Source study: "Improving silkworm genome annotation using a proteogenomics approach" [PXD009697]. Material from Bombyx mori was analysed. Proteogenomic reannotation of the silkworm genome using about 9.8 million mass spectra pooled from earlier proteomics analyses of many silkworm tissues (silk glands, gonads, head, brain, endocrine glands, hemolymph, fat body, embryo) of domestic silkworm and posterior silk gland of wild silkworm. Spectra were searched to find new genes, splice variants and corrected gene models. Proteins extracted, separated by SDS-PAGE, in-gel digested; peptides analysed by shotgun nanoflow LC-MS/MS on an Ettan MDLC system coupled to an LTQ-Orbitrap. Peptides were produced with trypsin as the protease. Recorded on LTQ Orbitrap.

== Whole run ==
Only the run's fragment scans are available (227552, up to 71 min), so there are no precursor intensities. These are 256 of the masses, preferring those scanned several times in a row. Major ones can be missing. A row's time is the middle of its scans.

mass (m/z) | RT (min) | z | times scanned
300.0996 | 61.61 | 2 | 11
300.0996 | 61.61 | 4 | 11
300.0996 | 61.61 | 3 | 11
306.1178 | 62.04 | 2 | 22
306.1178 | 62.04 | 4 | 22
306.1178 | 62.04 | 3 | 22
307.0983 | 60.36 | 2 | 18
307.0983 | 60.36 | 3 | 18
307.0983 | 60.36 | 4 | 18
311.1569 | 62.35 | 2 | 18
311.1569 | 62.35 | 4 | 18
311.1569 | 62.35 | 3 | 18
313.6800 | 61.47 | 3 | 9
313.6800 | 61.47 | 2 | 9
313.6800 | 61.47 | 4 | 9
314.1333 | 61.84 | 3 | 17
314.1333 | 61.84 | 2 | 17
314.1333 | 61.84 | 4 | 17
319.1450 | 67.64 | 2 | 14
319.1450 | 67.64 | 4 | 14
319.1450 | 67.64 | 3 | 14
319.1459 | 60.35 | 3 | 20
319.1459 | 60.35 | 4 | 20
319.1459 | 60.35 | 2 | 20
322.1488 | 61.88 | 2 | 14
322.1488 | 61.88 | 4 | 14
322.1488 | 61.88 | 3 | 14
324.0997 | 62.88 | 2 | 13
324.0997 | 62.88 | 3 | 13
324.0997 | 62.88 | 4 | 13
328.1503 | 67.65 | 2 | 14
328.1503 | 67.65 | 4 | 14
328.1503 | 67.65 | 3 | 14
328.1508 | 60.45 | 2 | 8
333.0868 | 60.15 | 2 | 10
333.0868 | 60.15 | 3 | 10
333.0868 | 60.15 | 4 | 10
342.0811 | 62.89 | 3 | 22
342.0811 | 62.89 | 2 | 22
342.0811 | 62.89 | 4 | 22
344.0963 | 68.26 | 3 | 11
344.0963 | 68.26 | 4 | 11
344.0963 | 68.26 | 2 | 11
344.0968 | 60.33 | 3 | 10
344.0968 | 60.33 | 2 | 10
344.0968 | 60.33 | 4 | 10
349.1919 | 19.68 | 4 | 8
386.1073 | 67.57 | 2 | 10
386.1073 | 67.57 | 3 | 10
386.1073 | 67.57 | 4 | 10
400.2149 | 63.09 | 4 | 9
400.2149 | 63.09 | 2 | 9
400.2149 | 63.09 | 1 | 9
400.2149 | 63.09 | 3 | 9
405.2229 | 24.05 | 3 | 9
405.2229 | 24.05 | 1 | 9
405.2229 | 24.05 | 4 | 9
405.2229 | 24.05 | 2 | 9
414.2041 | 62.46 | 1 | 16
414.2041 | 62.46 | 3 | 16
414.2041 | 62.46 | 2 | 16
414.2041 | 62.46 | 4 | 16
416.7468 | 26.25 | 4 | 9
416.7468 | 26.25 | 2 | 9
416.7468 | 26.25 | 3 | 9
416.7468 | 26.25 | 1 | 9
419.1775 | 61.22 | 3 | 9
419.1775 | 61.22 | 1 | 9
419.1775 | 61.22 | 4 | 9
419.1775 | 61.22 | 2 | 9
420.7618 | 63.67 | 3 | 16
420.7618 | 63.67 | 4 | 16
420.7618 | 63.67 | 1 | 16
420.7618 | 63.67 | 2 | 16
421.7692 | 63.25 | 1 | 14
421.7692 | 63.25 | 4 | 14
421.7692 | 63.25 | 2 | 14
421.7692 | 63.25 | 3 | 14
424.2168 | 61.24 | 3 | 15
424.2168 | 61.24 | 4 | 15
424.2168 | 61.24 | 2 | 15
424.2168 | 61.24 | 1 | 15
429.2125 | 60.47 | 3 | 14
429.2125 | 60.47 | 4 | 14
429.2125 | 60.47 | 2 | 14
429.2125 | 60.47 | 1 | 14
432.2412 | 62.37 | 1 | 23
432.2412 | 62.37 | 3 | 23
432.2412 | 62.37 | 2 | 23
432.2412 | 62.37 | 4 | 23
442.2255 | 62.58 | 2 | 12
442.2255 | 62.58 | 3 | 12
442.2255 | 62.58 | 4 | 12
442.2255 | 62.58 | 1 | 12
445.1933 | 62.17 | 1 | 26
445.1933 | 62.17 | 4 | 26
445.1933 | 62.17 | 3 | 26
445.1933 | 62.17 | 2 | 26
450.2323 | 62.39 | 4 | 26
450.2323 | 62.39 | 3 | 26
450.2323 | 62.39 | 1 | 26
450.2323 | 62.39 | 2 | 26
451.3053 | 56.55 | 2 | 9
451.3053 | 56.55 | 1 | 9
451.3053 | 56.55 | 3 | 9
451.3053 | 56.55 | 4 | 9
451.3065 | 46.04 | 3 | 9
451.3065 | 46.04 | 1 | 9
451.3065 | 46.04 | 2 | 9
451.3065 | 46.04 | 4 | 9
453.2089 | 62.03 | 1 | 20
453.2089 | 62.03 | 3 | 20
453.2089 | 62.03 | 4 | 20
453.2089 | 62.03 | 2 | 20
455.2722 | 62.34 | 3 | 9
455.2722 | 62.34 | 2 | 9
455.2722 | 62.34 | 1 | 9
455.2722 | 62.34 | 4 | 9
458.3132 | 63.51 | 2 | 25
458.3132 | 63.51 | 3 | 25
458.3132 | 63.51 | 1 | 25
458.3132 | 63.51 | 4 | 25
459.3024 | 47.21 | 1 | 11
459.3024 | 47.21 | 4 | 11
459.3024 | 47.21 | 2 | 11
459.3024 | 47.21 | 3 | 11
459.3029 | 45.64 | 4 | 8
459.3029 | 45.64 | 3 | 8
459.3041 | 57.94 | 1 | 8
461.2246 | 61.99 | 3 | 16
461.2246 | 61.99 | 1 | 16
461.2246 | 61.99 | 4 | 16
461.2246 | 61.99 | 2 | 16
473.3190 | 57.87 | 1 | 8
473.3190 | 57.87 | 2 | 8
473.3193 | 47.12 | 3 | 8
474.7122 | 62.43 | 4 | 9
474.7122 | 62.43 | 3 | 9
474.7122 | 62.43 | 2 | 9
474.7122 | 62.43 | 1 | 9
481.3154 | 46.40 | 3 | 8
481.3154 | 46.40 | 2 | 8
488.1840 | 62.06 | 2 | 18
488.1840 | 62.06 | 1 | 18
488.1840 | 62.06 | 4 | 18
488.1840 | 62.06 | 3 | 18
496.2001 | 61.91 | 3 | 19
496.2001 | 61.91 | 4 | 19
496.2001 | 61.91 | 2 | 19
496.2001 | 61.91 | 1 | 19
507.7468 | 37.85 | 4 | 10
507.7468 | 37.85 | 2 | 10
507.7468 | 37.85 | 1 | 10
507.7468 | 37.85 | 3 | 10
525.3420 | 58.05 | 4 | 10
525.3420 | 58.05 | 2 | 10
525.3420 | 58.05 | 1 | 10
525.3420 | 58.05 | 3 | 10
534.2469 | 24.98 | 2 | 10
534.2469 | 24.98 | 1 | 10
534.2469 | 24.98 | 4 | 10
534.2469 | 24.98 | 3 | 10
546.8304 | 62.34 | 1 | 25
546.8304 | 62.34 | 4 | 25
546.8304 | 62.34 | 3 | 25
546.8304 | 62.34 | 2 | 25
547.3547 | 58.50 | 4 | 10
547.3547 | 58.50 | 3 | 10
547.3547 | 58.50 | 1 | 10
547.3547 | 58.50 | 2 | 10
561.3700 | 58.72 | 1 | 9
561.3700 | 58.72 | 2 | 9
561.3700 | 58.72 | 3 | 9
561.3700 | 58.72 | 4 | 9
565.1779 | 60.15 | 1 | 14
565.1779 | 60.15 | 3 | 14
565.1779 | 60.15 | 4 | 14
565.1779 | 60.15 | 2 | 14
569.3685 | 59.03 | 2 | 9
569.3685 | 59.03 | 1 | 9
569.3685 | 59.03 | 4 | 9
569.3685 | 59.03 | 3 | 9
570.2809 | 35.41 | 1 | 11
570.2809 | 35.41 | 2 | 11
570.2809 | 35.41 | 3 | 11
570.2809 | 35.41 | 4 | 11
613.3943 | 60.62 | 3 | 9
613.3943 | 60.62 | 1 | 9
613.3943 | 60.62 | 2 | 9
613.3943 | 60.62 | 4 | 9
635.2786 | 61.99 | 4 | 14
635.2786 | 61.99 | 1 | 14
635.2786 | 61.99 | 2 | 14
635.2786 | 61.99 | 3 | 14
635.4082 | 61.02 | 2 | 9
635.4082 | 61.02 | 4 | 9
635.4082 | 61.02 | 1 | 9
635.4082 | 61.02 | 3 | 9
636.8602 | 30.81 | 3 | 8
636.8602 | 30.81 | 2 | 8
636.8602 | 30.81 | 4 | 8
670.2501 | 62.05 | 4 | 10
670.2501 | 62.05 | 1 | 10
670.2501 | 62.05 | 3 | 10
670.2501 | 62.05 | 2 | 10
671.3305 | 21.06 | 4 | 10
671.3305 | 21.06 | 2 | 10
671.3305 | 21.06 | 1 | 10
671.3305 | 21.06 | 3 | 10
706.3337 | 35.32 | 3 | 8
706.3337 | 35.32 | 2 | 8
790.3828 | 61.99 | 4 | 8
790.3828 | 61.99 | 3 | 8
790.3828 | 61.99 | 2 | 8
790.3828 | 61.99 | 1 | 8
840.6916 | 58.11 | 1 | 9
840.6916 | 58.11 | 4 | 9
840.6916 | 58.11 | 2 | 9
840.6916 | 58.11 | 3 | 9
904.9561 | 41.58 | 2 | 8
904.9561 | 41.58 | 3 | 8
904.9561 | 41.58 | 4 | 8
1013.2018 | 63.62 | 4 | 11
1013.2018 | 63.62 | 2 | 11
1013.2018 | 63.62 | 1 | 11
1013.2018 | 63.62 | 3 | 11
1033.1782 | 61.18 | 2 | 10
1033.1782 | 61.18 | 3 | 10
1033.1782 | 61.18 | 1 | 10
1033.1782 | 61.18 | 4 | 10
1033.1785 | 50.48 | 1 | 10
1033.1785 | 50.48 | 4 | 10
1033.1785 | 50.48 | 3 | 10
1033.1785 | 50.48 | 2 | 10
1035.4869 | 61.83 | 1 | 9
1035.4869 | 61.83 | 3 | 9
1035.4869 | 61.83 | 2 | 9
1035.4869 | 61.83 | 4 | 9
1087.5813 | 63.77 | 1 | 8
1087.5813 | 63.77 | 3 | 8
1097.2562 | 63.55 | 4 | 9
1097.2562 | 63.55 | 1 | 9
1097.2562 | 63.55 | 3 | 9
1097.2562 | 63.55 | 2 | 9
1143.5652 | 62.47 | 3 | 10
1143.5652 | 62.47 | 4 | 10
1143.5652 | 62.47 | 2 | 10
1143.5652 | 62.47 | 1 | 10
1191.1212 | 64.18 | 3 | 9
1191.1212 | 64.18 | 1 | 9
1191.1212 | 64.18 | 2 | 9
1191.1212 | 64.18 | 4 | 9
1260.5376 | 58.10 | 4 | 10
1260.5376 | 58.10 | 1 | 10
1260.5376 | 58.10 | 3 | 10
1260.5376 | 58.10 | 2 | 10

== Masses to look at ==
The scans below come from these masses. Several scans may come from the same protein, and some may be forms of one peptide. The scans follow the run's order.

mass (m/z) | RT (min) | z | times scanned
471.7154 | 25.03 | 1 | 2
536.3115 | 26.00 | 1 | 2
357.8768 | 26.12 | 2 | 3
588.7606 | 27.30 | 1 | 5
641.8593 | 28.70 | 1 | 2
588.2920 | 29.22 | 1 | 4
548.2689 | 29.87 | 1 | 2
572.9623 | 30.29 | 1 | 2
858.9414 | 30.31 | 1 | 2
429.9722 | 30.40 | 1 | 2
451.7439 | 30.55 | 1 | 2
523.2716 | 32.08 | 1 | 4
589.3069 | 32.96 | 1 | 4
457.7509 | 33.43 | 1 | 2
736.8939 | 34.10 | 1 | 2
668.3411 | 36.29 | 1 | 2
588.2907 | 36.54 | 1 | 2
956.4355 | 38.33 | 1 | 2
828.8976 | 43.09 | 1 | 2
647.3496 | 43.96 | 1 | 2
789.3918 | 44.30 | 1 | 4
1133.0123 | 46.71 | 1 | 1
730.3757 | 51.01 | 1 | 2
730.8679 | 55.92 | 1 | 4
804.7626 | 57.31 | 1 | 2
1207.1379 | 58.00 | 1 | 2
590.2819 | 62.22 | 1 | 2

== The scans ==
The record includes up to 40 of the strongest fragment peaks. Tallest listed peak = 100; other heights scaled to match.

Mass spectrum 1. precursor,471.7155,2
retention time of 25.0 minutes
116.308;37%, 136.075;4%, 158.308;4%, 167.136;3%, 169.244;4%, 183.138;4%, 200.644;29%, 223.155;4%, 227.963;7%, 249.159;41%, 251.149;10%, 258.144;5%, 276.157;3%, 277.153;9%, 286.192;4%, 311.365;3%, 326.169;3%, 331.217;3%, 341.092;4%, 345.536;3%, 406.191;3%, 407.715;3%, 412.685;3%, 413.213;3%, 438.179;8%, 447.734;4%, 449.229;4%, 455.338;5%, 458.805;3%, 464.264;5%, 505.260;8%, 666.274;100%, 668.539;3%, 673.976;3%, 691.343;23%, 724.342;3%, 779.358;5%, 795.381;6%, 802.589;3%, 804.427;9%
Peptide: YLC[+58.0055]VDGSK (60%); else anything else (40%)
Matched peaks: 136.075 Y immonium | 249.159 a(2) | 277.153 b(2) | 406.191 y(4) | 505.260 y(5) | 666.274 y(6) | 779.358 y(7)

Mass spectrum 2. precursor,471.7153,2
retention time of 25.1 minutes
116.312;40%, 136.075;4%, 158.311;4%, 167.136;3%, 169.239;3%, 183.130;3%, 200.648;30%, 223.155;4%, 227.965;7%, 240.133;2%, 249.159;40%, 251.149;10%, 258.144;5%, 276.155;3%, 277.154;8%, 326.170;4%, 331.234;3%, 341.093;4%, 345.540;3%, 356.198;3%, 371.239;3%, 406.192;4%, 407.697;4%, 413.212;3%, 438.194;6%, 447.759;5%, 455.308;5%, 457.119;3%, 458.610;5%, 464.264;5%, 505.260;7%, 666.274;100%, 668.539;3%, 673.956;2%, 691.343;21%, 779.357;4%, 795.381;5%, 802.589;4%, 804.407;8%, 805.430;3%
Peptide: YLC[+58.0055]VDGSK (60%); else anything else (40%)
Matched peaks: 136.075 Y immonium | 249.159 a(2) | 277.154 b(2) | 406.192 y(4) | 505.260 y(5) | 666.274 y(6) | 779.357 y(7)

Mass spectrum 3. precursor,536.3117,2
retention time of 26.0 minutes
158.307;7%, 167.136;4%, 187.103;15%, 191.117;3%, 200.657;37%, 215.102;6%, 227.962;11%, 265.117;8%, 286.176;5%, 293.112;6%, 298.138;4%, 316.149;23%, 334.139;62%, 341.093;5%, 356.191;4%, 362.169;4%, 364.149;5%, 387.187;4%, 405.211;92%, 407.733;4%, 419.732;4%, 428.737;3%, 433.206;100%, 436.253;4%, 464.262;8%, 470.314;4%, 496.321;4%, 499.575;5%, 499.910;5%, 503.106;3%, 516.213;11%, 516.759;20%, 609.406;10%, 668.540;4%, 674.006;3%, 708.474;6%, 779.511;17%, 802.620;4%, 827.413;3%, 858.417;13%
Peptide: YEAVIVIHK (90%)
Matched peaks: 265.117 a(2) | 293.112 b(2) | 364.149 b(3) | 496.321 y(4) | 609.406 y(5) | 708.474 y(6) | 779.511 y(7)

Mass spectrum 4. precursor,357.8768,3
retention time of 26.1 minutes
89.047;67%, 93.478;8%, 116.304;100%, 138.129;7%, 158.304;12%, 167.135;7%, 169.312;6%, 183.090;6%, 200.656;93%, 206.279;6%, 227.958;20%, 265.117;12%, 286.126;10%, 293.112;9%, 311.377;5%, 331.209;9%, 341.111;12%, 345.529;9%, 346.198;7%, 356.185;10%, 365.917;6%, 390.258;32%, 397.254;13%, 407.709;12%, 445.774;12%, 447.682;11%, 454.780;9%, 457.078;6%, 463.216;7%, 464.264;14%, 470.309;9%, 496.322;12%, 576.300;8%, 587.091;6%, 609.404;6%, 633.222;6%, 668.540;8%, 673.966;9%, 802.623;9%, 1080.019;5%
Same neutral mass as scan 3, in a different charge state and at about the same time. Recurring here: that scan's b(2), y(4) and y(5).
Peptide: YEAVIVIHK (99%)
Matched peaks: 265.117 a(2) | 293.112 b(2) | 390.258 y(7)++ | 397.254 y(3) | 445.774 y(8)-H2O++ | 454.780 y(8)++ | 463.216 b(4) | 496.322 y(4) | 576.300 b(5) | 609.404 y(5)

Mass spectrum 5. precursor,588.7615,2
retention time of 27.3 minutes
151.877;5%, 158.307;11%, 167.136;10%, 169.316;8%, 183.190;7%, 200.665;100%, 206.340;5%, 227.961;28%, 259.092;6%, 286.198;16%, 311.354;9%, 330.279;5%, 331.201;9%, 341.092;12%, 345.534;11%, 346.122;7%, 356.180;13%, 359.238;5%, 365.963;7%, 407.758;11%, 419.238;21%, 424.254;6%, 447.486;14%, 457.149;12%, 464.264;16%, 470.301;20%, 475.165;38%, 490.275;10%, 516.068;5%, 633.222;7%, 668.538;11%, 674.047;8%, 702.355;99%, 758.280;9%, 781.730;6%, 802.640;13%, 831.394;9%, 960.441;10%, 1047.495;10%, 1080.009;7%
Peptide: TDEEPDAPFR (99%)
Matched peaks: 346.122 b(3) | 419.238 y(3) | 475.165 b(4) | 490.275 y(4) | 702.355 y(6) | 758.280 b(7) | 831.394 y(7) | 960.441 y(8)

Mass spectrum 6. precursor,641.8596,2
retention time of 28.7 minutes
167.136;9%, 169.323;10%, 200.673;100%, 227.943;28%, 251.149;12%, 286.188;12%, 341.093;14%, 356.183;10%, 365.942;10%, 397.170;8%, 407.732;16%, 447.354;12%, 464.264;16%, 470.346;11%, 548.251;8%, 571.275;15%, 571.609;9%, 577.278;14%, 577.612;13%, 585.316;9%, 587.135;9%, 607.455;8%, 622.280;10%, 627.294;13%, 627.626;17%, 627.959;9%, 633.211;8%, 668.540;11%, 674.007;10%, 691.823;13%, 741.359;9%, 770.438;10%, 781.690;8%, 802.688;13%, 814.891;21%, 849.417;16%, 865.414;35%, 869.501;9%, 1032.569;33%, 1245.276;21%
Peptide: IHYVADNIPIK (90%)
Matched peaks: 251.149 b(2) | 585.316 y(10)++ | 770.438 y(7) | 869.501 y(8) | 1032.569 y(9)

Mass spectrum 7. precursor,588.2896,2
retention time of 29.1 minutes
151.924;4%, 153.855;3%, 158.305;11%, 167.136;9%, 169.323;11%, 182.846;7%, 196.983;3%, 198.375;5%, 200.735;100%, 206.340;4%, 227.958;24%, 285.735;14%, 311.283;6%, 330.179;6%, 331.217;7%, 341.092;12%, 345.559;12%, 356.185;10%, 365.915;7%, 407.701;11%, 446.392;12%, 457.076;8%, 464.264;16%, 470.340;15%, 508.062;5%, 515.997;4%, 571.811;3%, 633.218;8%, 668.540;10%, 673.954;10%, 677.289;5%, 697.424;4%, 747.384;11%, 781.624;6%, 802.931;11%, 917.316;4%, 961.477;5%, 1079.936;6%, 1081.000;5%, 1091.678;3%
Peptide: DVDVGLETAQ[Deamidated]K (30%); else anything else (70%)
Matched peaks: 747.384 y(7) | 961.477 y(9)

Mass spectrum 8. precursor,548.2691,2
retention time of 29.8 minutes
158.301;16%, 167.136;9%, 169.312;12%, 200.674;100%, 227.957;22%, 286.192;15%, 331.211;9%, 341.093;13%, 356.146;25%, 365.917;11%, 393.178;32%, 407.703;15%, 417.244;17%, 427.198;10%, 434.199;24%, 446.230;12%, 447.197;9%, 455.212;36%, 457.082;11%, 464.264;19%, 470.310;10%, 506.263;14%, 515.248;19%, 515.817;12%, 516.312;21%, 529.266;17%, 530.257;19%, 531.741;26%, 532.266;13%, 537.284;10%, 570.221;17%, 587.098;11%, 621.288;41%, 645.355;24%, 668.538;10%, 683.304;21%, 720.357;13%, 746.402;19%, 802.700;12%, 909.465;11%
Peptide: AN[Deamidated]YTEVIER (90%)
Matched peaks: 417.244 y(3) | 446.230 y(7)-H2O++ | 516.312 y(4) | 645.355 y(5) | 746.402 y(6) | 909.465 y(7)

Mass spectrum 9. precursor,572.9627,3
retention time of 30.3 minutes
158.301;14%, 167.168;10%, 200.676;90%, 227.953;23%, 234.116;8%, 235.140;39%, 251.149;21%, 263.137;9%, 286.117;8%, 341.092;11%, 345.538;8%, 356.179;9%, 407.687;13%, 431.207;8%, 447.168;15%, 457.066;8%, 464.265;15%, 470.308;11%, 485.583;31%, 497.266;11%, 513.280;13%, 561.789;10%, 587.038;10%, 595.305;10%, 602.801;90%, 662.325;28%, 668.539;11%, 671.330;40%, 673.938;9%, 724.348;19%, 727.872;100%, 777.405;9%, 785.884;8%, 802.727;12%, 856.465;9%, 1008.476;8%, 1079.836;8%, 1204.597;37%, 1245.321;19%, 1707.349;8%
Peptide: YVLHPVFHEVYGEK (99%)
Matched peaks: 235.140 a(2) | 251.149 internal-LH | 263.137 b(2) | 431.207 y(7)++ | 485.583 y(12)+++ | 497.266 b(8)++ | 513.280 b(4) | 561.789 b(9)++ | 595.305 y(5) | 602.801 y(10)++ | 662.325 y(11)-H2O++ | 671.330 y(11)++ | 724.348 y(6) | 727.872 y(12)++ | 777.405 y(13)++ | 785.884 b(13)++ | 856.465 b(7) | 1008.476 y(8) | 1204.597 y(10)

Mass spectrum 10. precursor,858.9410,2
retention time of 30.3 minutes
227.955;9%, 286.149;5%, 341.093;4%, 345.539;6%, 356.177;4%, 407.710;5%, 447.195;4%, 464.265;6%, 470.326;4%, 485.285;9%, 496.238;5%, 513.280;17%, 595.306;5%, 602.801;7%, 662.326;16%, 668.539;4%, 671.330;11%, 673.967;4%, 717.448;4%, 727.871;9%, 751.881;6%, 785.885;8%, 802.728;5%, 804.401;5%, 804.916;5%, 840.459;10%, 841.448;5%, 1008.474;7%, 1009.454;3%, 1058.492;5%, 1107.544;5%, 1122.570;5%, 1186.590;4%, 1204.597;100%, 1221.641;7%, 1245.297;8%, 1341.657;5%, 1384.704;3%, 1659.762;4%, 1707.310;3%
The same neutral mass as scan 9, at another charge and at about the same time. The peaks in common include that scan's b(4), b(13)++, y(5), y(8), y(10), y(10)++, y(11)++ and y(12)++.
Peptide: YVLHPVFHEVYGEK (99%)
Matched peaks: 485.285 a(4) | 496.238 y(4) | 513.280 b(4) | 595.306 y(5) | 602.801 y(10)++ | 662.326 y(11)-H2O++ | 671.330 y(11)++ | 727.871 y(12)++ | 785.885 b(13)++ | 1008.474 y(8) | 1107.544 y(9) | 1122.570 b(9) | 1186.590 y(10)-H2O | 1204.597 y(10) | 1221.641 b(10) | 1341.657 y(11) | 1384.704 b(11)

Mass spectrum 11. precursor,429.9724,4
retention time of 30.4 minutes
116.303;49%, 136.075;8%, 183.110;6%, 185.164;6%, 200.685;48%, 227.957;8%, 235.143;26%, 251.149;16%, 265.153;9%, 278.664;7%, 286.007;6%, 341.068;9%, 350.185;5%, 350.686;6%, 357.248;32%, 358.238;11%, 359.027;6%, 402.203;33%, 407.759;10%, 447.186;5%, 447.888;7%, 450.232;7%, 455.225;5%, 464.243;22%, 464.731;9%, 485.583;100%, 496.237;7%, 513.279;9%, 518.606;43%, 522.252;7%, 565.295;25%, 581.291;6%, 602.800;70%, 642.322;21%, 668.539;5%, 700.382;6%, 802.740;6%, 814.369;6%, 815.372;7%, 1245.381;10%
Same neutral mass as scan 9, in a different charge state and at about the same time. Shared peaks include that scan's b(4), y(10)++ and y(12)+++.
Peptide: YVLHPVFHEVYGEK (85%); else anything else (15%)
Matched peaks: 136.075 Y immonium | 235.143 a(2) | 251.149 internal-LH | 402.203 y(10)+++ | 447.888 y(11)+++ | 485.583 y(12)+++ | 496.237 y(4) | 513.279 b(4) | 518.606 y(13)+++ | 602.800 y(10)++

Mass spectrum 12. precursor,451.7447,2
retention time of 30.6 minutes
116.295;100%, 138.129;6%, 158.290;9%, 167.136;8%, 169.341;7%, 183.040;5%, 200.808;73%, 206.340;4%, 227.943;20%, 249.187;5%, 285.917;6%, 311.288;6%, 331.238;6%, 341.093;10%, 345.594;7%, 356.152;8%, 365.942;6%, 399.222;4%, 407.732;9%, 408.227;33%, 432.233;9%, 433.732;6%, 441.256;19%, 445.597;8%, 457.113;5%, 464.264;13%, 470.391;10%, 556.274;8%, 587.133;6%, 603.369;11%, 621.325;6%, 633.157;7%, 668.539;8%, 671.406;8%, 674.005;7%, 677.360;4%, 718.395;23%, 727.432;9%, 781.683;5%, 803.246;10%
Peptide: SPDTILQ[Deamidated]K (60%); else anything else (40%)
Matched peaks: 399.222 y(7)-H2O++ | 408.227 y(7)++ | 603.369 y(5) | 718.395 y(6)

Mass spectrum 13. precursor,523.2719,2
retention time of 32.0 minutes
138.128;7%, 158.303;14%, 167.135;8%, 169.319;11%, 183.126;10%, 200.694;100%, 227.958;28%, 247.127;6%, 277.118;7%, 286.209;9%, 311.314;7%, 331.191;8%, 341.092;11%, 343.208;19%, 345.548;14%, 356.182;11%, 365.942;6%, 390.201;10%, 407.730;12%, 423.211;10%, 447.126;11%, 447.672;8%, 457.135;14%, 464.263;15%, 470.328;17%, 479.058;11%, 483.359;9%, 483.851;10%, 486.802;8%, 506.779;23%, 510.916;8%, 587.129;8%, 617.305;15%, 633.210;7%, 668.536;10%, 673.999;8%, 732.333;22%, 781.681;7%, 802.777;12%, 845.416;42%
Peptide: VTLDC[+58.0055]IPAR (90%)
Matched peaks: 286.209 a(3) | 343.208 y(3) | 423.211 y(7)++ | 617.305 y(5) | 732.333 y(6) | 845.416 y(7)

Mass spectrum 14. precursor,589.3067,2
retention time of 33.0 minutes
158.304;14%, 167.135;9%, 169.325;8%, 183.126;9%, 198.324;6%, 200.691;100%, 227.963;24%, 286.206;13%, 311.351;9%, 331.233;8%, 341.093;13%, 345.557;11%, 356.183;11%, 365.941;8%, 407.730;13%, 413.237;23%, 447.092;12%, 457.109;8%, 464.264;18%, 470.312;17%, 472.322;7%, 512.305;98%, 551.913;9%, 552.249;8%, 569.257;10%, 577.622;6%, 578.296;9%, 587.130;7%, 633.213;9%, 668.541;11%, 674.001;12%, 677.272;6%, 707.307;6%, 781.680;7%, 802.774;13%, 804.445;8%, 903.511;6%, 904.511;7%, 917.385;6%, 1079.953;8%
Peptide: LC[+58.0055]VTSN[+0.9840]VALAK (40%); else anything else (60%)
Matched peaks: 331.233 y(3) | 677.272 b(6) | 804.445 y(8) | 903.511 y(9)

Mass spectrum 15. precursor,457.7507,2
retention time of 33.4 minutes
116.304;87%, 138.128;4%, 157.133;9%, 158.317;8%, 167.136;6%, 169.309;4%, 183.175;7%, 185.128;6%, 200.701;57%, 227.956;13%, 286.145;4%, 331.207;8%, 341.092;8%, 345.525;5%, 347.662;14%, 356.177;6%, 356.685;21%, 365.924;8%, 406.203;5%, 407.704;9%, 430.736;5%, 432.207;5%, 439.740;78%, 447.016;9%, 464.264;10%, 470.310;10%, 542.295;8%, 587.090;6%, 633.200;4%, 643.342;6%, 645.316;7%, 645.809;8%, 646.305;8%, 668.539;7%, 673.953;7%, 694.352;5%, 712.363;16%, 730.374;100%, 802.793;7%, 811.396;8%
Peptide: ALSTFFTK (50%); else anything else (50%)
Matched peaks: 157.133 a(2) | 185.128 b(2) | 356.685 y(6)-H2O++ | 542.295 y(4) | 643.342 y(5) | 712.363 y(6)-H2O | 730.374 y(6)

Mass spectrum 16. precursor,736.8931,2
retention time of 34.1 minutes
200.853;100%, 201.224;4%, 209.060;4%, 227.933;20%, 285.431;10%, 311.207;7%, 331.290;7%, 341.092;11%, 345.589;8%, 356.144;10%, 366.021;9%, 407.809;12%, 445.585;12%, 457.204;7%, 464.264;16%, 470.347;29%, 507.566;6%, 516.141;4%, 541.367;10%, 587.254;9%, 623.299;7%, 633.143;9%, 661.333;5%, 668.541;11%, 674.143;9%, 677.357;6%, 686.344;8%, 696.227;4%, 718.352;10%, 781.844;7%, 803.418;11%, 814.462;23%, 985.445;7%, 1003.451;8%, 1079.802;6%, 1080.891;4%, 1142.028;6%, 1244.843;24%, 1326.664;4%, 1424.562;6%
Peptide: TIDETVSGQ[Deamidated]APILK (60%); else anything else (40%)
Matched peaks: 541.367 y(5) | 677.357 y(13)-H2O++ | 814.462 y(8) | 985.445 b(10)-H2O | 1003.451 b(10) | 1326.664 b(13)

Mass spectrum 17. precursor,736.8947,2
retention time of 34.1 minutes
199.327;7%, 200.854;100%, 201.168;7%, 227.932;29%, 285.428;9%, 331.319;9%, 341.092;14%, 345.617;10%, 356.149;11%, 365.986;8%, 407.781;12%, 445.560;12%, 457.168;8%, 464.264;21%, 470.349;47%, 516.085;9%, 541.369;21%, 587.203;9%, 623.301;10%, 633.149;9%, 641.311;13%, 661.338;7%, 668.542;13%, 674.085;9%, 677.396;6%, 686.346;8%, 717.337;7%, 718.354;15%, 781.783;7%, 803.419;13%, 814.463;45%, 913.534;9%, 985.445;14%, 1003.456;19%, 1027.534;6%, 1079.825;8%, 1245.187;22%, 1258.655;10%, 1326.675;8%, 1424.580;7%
Peptide: TIDETVSGQ[Deamidated]APILK (85%); else anything else (15%)
Matched peaks: 541.369 y(5) | 641.311 b(6)-H2O | 814.463 y(8) | 913.534 y(9) | 985.445 b(10)-H2O | 1003.456 b(10) | 1258.655 y(12) | 1326.675 b(13)

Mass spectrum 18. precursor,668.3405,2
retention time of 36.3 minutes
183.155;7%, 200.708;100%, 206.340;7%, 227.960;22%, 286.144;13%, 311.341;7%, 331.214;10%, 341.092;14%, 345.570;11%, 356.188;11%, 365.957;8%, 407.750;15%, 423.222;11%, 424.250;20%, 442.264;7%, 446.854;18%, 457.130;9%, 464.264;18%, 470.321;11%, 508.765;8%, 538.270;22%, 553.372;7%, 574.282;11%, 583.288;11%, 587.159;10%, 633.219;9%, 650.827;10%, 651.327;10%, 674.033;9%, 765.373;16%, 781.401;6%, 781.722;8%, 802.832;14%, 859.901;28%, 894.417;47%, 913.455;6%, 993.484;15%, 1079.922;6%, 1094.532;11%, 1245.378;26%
Peptide: GLATVENLDFEK (99%)
Matched peaks: 423.222 y(3) | 424.250 b(5)-H2O | 442.264 b(5) | 574.282 y(10)-H2O++ | 583.288 y(10)++ | 651.327 y(5) | 765.373 y(6) | 781.401 b(8)-NH3 | 894.417 y(7) | 913.455 b(9) | 993.484 y(8) | 1094.532 y(9)

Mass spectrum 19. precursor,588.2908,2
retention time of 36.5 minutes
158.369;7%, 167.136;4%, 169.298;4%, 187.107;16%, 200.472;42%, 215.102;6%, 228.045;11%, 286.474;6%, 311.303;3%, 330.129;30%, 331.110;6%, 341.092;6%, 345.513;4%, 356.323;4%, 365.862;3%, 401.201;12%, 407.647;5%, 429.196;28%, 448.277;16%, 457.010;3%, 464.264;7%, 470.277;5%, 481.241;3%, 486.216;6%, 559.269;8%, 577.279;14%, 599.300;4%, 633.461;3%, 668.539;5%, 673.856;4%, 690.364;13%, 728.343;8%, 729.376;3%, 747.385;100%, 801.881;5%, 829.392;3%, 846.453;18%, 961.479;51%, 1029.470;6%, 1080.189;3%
Peptide: DVDVGLETAQ[Deamidated]K (95%)
Matched peaks: 187.107 a(2) | 215.102 b(2) | 330.129 b(3) | 401.201 a(4) | 429.196 b(4) | 481.241 y(9)++ | 486.216 b(5) | 559.269 y(5)-H2O | 577.279 y(5) | 599.300 b(6) | 690.364 y(6) | 728.343 b(7) | 729.376 y(7)-H2O | 747.385 y(7) | 829.392 b(8) | 846.453 y(8) | 961.479 y(9) | 1029.470 b(10)

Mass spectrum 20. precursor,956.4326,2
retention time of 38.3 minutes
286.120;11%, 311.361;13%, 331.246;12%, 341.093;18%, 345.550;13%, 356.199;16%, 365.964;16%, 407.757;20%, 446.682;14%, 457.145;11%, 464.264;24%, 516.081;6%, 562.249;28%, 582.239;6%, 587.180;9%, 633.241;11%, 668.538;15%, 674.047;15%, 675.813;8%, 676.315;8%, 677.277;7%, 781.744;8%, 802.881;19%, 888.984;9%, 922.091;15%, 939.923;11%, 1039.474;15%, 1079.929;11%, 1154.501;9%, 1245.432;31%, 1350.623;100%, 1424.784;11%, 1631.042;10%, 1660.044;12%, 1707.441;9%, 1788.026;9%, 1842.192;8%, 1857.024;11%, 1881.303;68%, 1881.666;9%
Peptide: Q[Deamidated]ADFVPVDPEDM[Oxidation]YVAAK (55%); else anything else (45%)
Matched peaks: 562.249 b(5) | 675.813 y(12)++ | 676.315 y(12)++ 13C | 1039.474 y(9) | 1154.501 y(10) | 1350.623 y(12)

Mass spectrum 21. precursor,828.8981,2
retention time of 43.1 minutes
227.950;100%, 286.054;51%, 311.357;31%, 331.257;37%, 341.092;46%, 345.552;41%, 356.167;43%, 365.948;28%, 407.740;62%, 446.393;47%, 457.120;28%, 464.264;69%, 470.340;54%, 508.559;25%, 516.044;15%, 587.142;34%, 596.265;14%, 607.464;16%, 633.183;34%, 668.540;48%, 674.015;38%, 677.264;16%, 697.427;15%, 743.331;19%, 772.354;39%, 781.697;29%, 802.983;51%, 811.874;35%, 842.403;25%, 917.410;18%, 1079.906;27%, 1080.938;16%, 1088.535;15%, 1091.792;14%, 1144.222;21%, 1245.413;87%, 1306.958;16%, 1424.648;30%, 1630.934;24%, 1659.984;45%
Peptide: IPNQ[Deamidated]DFVVFQ[Deamidated]EYR (50%); else IPN[Deamidated]QDFVVFQ[Deamidated]EYR (35%); else anything else (15%)
Too few site-determining ions to place the modification firmly.
Matched peaks for the leading candidate: 596.265 y(4) | 743.331 y(5) | 772.354 y(12)++ | 842.403 y(6) | 1088.535 y(8)

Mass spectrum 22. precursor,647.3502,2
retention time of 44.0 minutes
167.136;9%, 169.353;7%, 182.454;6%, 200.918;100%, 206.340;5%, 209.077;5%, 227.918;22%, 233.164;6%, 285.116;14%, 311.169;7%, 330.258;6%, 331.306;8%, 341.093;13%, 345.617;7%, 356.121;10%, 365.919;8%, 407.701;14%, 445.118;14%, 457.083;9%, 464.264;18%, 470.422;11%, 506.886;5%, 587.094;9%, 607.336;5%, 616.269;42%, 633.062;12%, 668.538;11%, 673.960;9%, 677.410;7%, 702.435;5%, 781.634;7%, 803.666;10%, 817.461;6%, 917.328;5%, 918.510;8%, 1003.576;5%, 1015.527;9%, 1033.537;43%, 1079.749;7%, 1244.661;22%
Peptide: LFDTN[Deamidated]SLELLK (80%); else anything else (20%)
Matched peaks: 233.164 a(2) | 702.435 y(6) | 817.461 y(7) | 918.510 y(8) | 1015.527 y(9)-H2O | 1033.537 y(9)

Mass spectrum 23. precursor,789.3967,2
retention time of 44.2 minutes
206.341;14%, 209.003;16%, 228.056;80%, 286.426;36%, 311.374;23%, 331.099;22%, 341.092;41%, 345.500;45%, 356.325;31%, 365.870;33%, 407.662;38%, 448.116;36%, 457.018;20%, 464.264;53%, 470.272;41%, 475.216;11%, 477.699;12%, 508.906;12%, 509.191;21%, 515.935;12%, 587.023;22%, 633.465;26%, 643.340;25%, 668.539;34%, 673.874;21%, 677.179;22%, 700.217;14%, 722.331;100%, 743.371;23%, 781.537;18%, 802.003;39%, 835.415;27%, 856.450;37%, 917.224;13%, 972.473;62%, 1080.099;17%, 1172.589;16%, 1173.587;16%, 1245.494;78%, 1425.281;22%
Peptide: YQ[Deamidated]ISIHLPGYEQ[Deamidated]K (99%)
Matched peaks: 475.216 b(4)-H2O | 643.340 y(11)++ | 722.331 y(6) | 743.371 b(6) | 835.415 y(7) | 856.450 b(7) | 972.473 y(8) | 1172.589 y(10) | 1173.587 b(10)

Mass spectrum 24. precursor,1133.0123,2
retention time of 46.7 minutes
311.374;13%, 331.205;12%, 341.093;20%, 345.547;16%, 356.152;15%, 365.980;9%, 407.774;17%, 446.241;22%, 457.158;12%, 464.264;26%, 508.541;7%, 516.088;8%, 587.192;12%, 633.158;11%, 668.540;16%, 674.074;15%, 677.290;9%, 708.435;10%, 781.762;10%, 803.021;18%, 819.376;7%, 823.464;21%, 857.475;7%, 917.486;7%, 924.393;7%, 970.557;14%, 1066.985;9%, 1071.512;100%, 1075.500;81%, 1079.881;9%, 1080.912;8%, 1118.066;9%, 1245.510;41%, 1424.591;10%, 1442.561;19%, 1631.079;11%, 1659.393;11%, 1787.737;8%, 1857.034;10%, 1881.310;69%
Peptide: DIRPILDC[+58.0055]VQ[+0.9840]EASETDC[+58.0055]LK (50%); else anything else (50%)
Matched peaks: 464.264 b(4)-H2O | 708.435 b(6) | 823.464 b(7) | 924.393 y(8) | 1066.985 y(18)-NH3++ | 1075.500 y(18)++ | 1442.561 y(12)

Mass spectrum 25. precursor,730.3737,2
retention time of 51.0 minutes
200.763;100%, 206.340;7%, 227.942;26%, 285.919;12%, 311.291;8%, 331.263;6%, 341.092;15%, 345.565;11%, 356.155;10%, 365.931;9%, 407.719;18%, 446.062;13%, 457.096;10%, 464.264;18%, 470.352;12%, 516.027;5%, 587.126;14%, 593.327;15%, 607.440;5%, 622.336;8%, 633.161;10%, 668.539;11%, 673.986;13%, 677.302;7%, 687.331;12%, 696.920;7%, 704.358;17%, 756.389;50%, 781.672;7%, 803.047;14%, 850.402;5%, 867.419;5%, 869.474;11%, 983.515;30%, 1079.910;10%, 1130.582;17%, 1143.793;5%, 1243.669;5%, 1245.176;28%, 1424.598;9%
Peptide: TDLFNIYGEFLK (99%)
Matched peaks: 593.327 y(5) | 622.336 y(10)++ | 687.331 b(6)-NH3 | 704.358 b(6) | 756.389 y(6) | 850.402 b(7)-NH3 | 867.419 b(7) | 869.474 y(7) | 983.515 y(8) | 1130.582 y(9) | 1243.669 y(10)

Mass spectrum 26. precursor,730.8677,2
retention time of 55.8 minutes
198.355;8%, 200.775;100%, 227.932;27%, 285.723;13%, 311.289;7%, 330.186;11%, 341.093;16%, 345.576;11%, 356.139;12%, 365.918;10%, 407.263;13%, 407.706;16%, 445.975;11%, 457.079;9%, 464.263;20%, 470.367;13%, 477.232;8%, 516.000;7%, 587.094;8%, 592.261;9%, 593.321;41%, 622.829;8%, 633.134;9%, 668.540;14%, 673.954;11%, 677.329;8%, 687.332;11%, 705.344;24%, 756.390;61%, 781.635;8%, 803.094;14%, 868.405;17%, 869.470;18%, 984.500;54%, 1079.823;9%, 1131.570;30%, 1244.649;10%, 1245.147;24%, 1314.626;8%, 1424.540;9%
Relative to scan 25, the neutral mass is about 0.99 Da heavier. Recurring here: scan 25's y(5), y(6) and y(7). Moved by the same mass: scan 25's b(6) to 705.344, b(7) to 868.405, y(8) to 984.500, y(9) to 1131.570, y(10) to 1244.649.
Peptide: TDLFN[Deamidated]IYGEFLK (99%)
Matched peaks: 407.263 y(3) | 477.232 b(4) | 592.261 b(5) | 593.321 y(5) | 622.829 y(10)++ | 687.332 b(6)-H2O | 705.344 b(6) | 756.390 y(6) | 868.405 b(7) | 869.470 y(7) | 984.500 y(8) | 1131.570 y(9) | 1244.649 y(10) | 1314.626 b(11)

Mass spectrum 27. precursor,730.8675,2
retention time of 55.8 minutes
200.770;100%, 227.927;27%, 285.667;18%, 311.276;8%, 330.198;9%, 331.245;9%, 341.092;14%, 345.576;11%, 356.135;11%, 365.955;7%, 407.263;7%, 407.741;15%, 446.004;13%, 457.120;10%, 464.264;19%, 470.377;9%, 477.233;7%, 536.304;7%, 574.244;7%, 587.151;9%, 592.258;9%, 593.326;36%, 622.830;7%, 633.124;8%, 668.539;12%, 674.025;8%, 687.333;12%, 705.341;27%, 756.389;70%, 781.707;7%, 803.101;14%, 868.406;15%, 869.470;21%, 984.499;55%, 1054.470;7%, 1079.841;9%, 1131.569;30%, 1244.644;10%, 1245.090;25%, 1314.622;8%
The same precursor as scan 26 and at about the same time. Recurring here: that scan's y(3), y(5), y(6), y(7), y(8), y(9), y(10) and y(10)++.
Peptide: TDLFN[Deamidated]IYGEFLK (99%)
Matched peaks: 407.263 y(3) | 477.233 b(4) | 536.304 y(4) | 574.244 b(5)-H2O | 592.258 b(5) | 593.326 y(5) | 622.830 y(10)++ | 687.333 b(6)-H2O | 705.341 b(6) | 756.389 y(6) | 868.406 b(7) | 869.470 y(7) | 984.499 y(8) | 1054.470 b(9) | 1131.569 y(9) | 1244.644 y(10) | 1314.622 b(11)

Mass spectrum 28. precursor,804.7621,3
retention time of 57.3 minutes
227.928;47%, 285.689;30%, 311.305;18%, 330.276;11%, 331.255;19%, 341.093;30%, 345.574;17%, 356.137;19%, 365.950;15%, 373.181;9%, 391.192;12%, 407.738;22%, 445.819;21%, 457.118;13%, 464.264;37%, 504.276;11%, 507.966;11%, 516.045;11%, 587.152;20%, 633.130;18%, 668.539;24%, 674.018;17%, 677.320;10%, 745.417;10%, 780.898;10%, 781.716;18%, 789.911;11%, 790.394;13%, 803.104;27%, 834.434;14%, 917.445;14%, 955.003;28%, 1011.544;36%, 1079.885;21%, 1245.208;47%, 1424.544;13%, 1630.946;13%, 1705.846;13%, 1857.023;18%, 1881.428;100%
Peptide: DFLSDVSIAHTPLSLAQLLDTR (60%); else anything else (40%)
Matched peaks: 373.181 y(3)-H2O | 391.192 y(3) | 504.276 y(4) | 745.417 y(6) | 789.911 b(15)-H2O++ | 834.434 b(16)++ | 955.003 b(18)++ | 1011.544 b(19)++

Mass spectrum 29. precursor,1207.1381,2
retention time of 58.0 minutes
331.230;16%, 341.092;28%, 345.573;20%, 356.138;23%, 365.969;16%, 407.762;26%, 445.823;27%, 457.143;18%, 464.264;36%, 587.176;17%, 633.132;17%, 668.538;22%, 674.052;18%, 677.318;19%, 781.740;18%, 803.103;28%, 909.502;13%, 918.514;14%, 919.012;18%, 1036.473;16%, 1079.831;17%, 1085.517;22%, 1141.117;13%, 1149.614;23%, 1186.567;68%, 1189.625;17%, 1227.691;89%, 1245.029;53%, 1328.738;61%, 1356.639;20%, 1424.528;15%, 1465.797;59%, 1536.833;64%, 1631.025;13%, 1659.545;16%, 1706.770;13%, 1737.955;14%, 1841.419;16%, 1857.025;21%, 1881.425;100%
Peptide: DFLSDVSIAHTPLSLAQ[Deamidated]LLDTR (80%); else anything else (20%)
Matched peaks: 677.318 b(6) | 909.502 y(17)-H2O++ | 918.514 y(17)++ | 919.012 y(17)++ 13C | 1085.517 b(10) | 1141.117 y(21)-NH3++ | 1149.614 y(21)++ | 1186.567 b(11) | 1227.691 y(11) | 1328.738 y(12) | 1465.797 y(13) | 1536.833 y(14)

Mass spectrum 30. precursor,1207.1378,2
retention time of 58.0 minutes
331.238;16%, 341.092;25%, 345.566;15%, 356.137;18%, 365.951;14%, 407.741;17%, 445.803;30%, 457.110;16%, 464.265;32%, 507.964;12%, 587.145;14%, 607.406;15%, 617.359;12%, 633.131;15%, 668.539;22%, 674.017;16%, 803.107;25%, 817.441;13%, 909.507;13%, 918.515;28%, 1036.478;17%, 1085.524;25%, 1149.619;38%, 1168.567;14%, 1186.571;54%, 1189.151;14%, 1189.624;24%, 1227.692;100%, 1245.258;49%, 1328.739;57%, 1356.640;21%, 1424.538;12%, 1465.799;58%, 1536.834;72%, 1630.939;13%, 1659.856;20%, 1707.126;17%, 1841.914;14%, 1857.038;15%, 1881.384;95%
Peptide: DFLSDVSIAHTPLSLAQ[Deamidated]LLDTR (90%)
Matched peaks: 617.359 y(5) | 817.441 y(7) | 909.507 y(17)-H2O++ | 918.515 y(17)++ | 1085.524 b(10) | 1149.619 y(21)++ | 1168.567 b(11)-H2O | 1186.571 b(11) | 1227.692 y(11) | 1328.739 y(12) | 1465.799 y(13) | 1536.834 y(14)

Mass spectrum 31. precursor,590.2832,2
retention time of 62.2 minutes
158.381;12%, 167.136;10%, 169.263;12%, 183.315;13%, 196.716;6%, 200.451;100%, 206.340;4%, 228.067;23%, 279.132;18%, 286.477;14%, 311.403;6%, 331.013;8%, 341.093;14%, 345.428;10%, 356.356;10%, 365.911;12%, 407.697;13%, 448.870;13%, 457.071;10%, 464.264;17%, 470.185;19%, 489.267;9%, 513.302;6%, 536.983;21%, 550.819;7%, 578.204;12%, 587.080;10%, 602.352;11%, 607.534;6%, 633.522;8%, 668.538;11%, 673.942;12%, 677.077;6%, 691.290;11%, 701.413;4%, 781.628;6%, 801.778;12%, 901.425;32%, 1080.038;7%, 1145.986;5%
Peptide: DDAEFLPIPY (90%)
Matched peaks: 279.132 y(2) | 489.267 y(4) | 578.204 b(5) | 602.352 y(5) | 691.290 b(6) | 901.425 b(8)

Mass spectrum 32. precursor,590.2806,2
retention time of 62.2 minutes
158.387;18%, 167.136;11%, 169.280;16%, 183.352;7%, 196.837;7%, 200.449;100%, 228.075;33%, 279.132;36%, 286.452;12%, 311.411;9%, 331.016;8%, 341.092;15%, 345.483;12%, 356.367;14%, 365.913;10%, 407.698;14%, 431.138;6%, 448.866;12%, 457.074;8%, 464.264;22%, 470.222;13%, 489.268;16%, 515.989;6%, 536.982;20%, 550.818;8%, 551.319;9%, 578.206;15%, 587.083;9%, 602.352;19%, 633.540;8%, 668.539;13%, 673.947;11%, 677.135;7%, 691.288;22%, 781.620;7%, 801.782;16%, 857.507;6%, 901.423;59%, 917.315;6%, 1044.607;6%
Same precursor as scan 31 and at about the same time. Recurring here: that scan's b(5), b(6), b(8), y(2), y(4) and y(5).
Peptide: DDAEFLPIPY (90%)
Matched peaks: 279.132 y(2) | 431.138 b(4) | 489.268 y(4) | 578.206 b(5) | 602.352 y(5) | 691.288 b(6) | 901.423 b(8)

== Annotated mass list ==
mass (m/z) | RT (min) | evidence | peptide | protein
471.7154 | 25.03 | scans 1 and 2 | YLC[+58.0055]VDGSK (uncertain) | Transferrin (O97158), if the peptide is right
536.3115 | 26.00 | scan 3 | YEAVIVIHK | Transferrin (O97158)
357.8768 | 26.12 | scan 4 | YEAVIVIHK | Transferrin (O97158)
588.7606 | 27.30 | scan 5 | TDEEPDAPFR | Transferrin (O97158)
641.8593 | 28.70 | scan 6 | IHYVADNIPIK | Transferrin (O97158)
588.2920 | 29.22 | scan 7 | DVDVGLETAQ[Deamidated]K (only a guess) | Heat shock protein 25.4 (B0ZT34), if the peptide is right
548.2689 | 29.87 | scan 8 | AN[Deamidated]YTEVIER | Transferrin (O97158)
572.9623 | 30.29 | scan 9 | YVLHPVFHEVYGEK | Transferrin (O97158)
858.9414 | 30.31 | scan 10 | YVLHPVFHEVYGEK | Transferrin (O97158)
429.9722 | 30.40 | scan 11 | YVLHPVFHEVYGEK | Transferrin (O97158)
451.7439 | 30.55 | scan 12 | SPDTILQ[Deamidated]K (uncertain) | Eukaryotic translation initiation factor 2 subunit 2 (Q0ZB78), if the peptide is right
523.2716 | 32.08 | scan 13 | VTLDC[+58.0055]IPAR | Transferrin (O97158)
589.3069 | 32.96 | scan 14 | LC[+58.0055]VTSN[+0.9840]VALAK (only a guess) | Transferrin (O97158), if the peptide is right
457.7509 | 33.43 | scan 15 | ALSTFFTK (only a guess) | Transferrin (O97158), if the peptide is right
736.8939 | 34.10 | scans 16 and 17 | TIDETVSGQ[Deamidated]APILK | Eukaryotic translation initiation factor 3 subunit I (Q1HPW4)
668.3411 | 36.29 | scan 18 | GLATVENLDFEK | Transferrin (O97158)
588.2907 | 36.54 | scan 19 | DVDVGLETAQ[Deamidated]K | Heat shock protein 25.4 (B0ZT34)
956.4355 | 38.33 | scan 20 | Q[Deamidated]ADFVPVDPEDM[Oxidation]YVAAK (uncertain) | Transferrin (O97158), if the peptide is right
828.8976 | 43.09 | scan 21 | IPNQ[Deamidated]DFVVFQ[Deamidated]EYR (site uncertain) | Transferrin (O97158)
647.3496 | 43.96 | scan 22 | LFDTN[Deamidated]SLELLK (uncertain) | Eukaryotic translation initiation factor 3 subunit I (Q1HPW4), if the peptide is right
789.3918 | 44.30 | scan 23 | YQ[Deamidated]ISIHLPGYEQ[Deamidated]K | Heat shock protein 25.4 (B0ZT34)
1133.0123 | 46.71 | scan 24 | DIRPILDC[+58.0055]VQ[+0.9840]EASETDC[+58.0055]LK (uncertain) | Transferrin (O97158), if the peptide is right
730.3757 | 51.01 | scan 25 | TDLFNIYGEFLK | Transferrin (O97158)
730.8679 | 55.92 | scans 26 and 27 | TDLFN[Deamidated]IYGEFLK | Transferrin (O97158)
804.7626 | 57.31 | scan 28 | DFLSDVSIAHTPLSLAQLLDTR (uncertain) | Transferrin (O97158), if the peptide is right
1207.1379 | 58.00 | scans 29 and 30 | DFLSDVSIAHTPLSLAQ[Deamidated]LLDTR | Transferrin (O97158)
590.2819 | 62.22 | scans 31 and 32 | DDAEFLPIPY | Heat shock protein 25.4 (B0ZT34)

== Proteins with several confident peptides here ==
- Scans 3, 4, 5, 6, 8, 9, 10, 11, 13, 18, 21, 25, 26, 27 and 30: 10 peptides of Transferrin (692564, O97158). These scans cover residues 47-55, 85-116, 336-346, 354-362, 437-450, 611-644 and 656-667 of its 681 residues. Scans 1, 2, 14, 15, 20, 24, 28 and 29 may belong here too.
- Scans 19, 23, 31 and 32: 3 peptides of Heat shock protein 25.4 (100141506, B0ZT34). These scans cover residues 84-96, 185-195 and 214-223 of its 223 residues. Scan 7 may belong here too.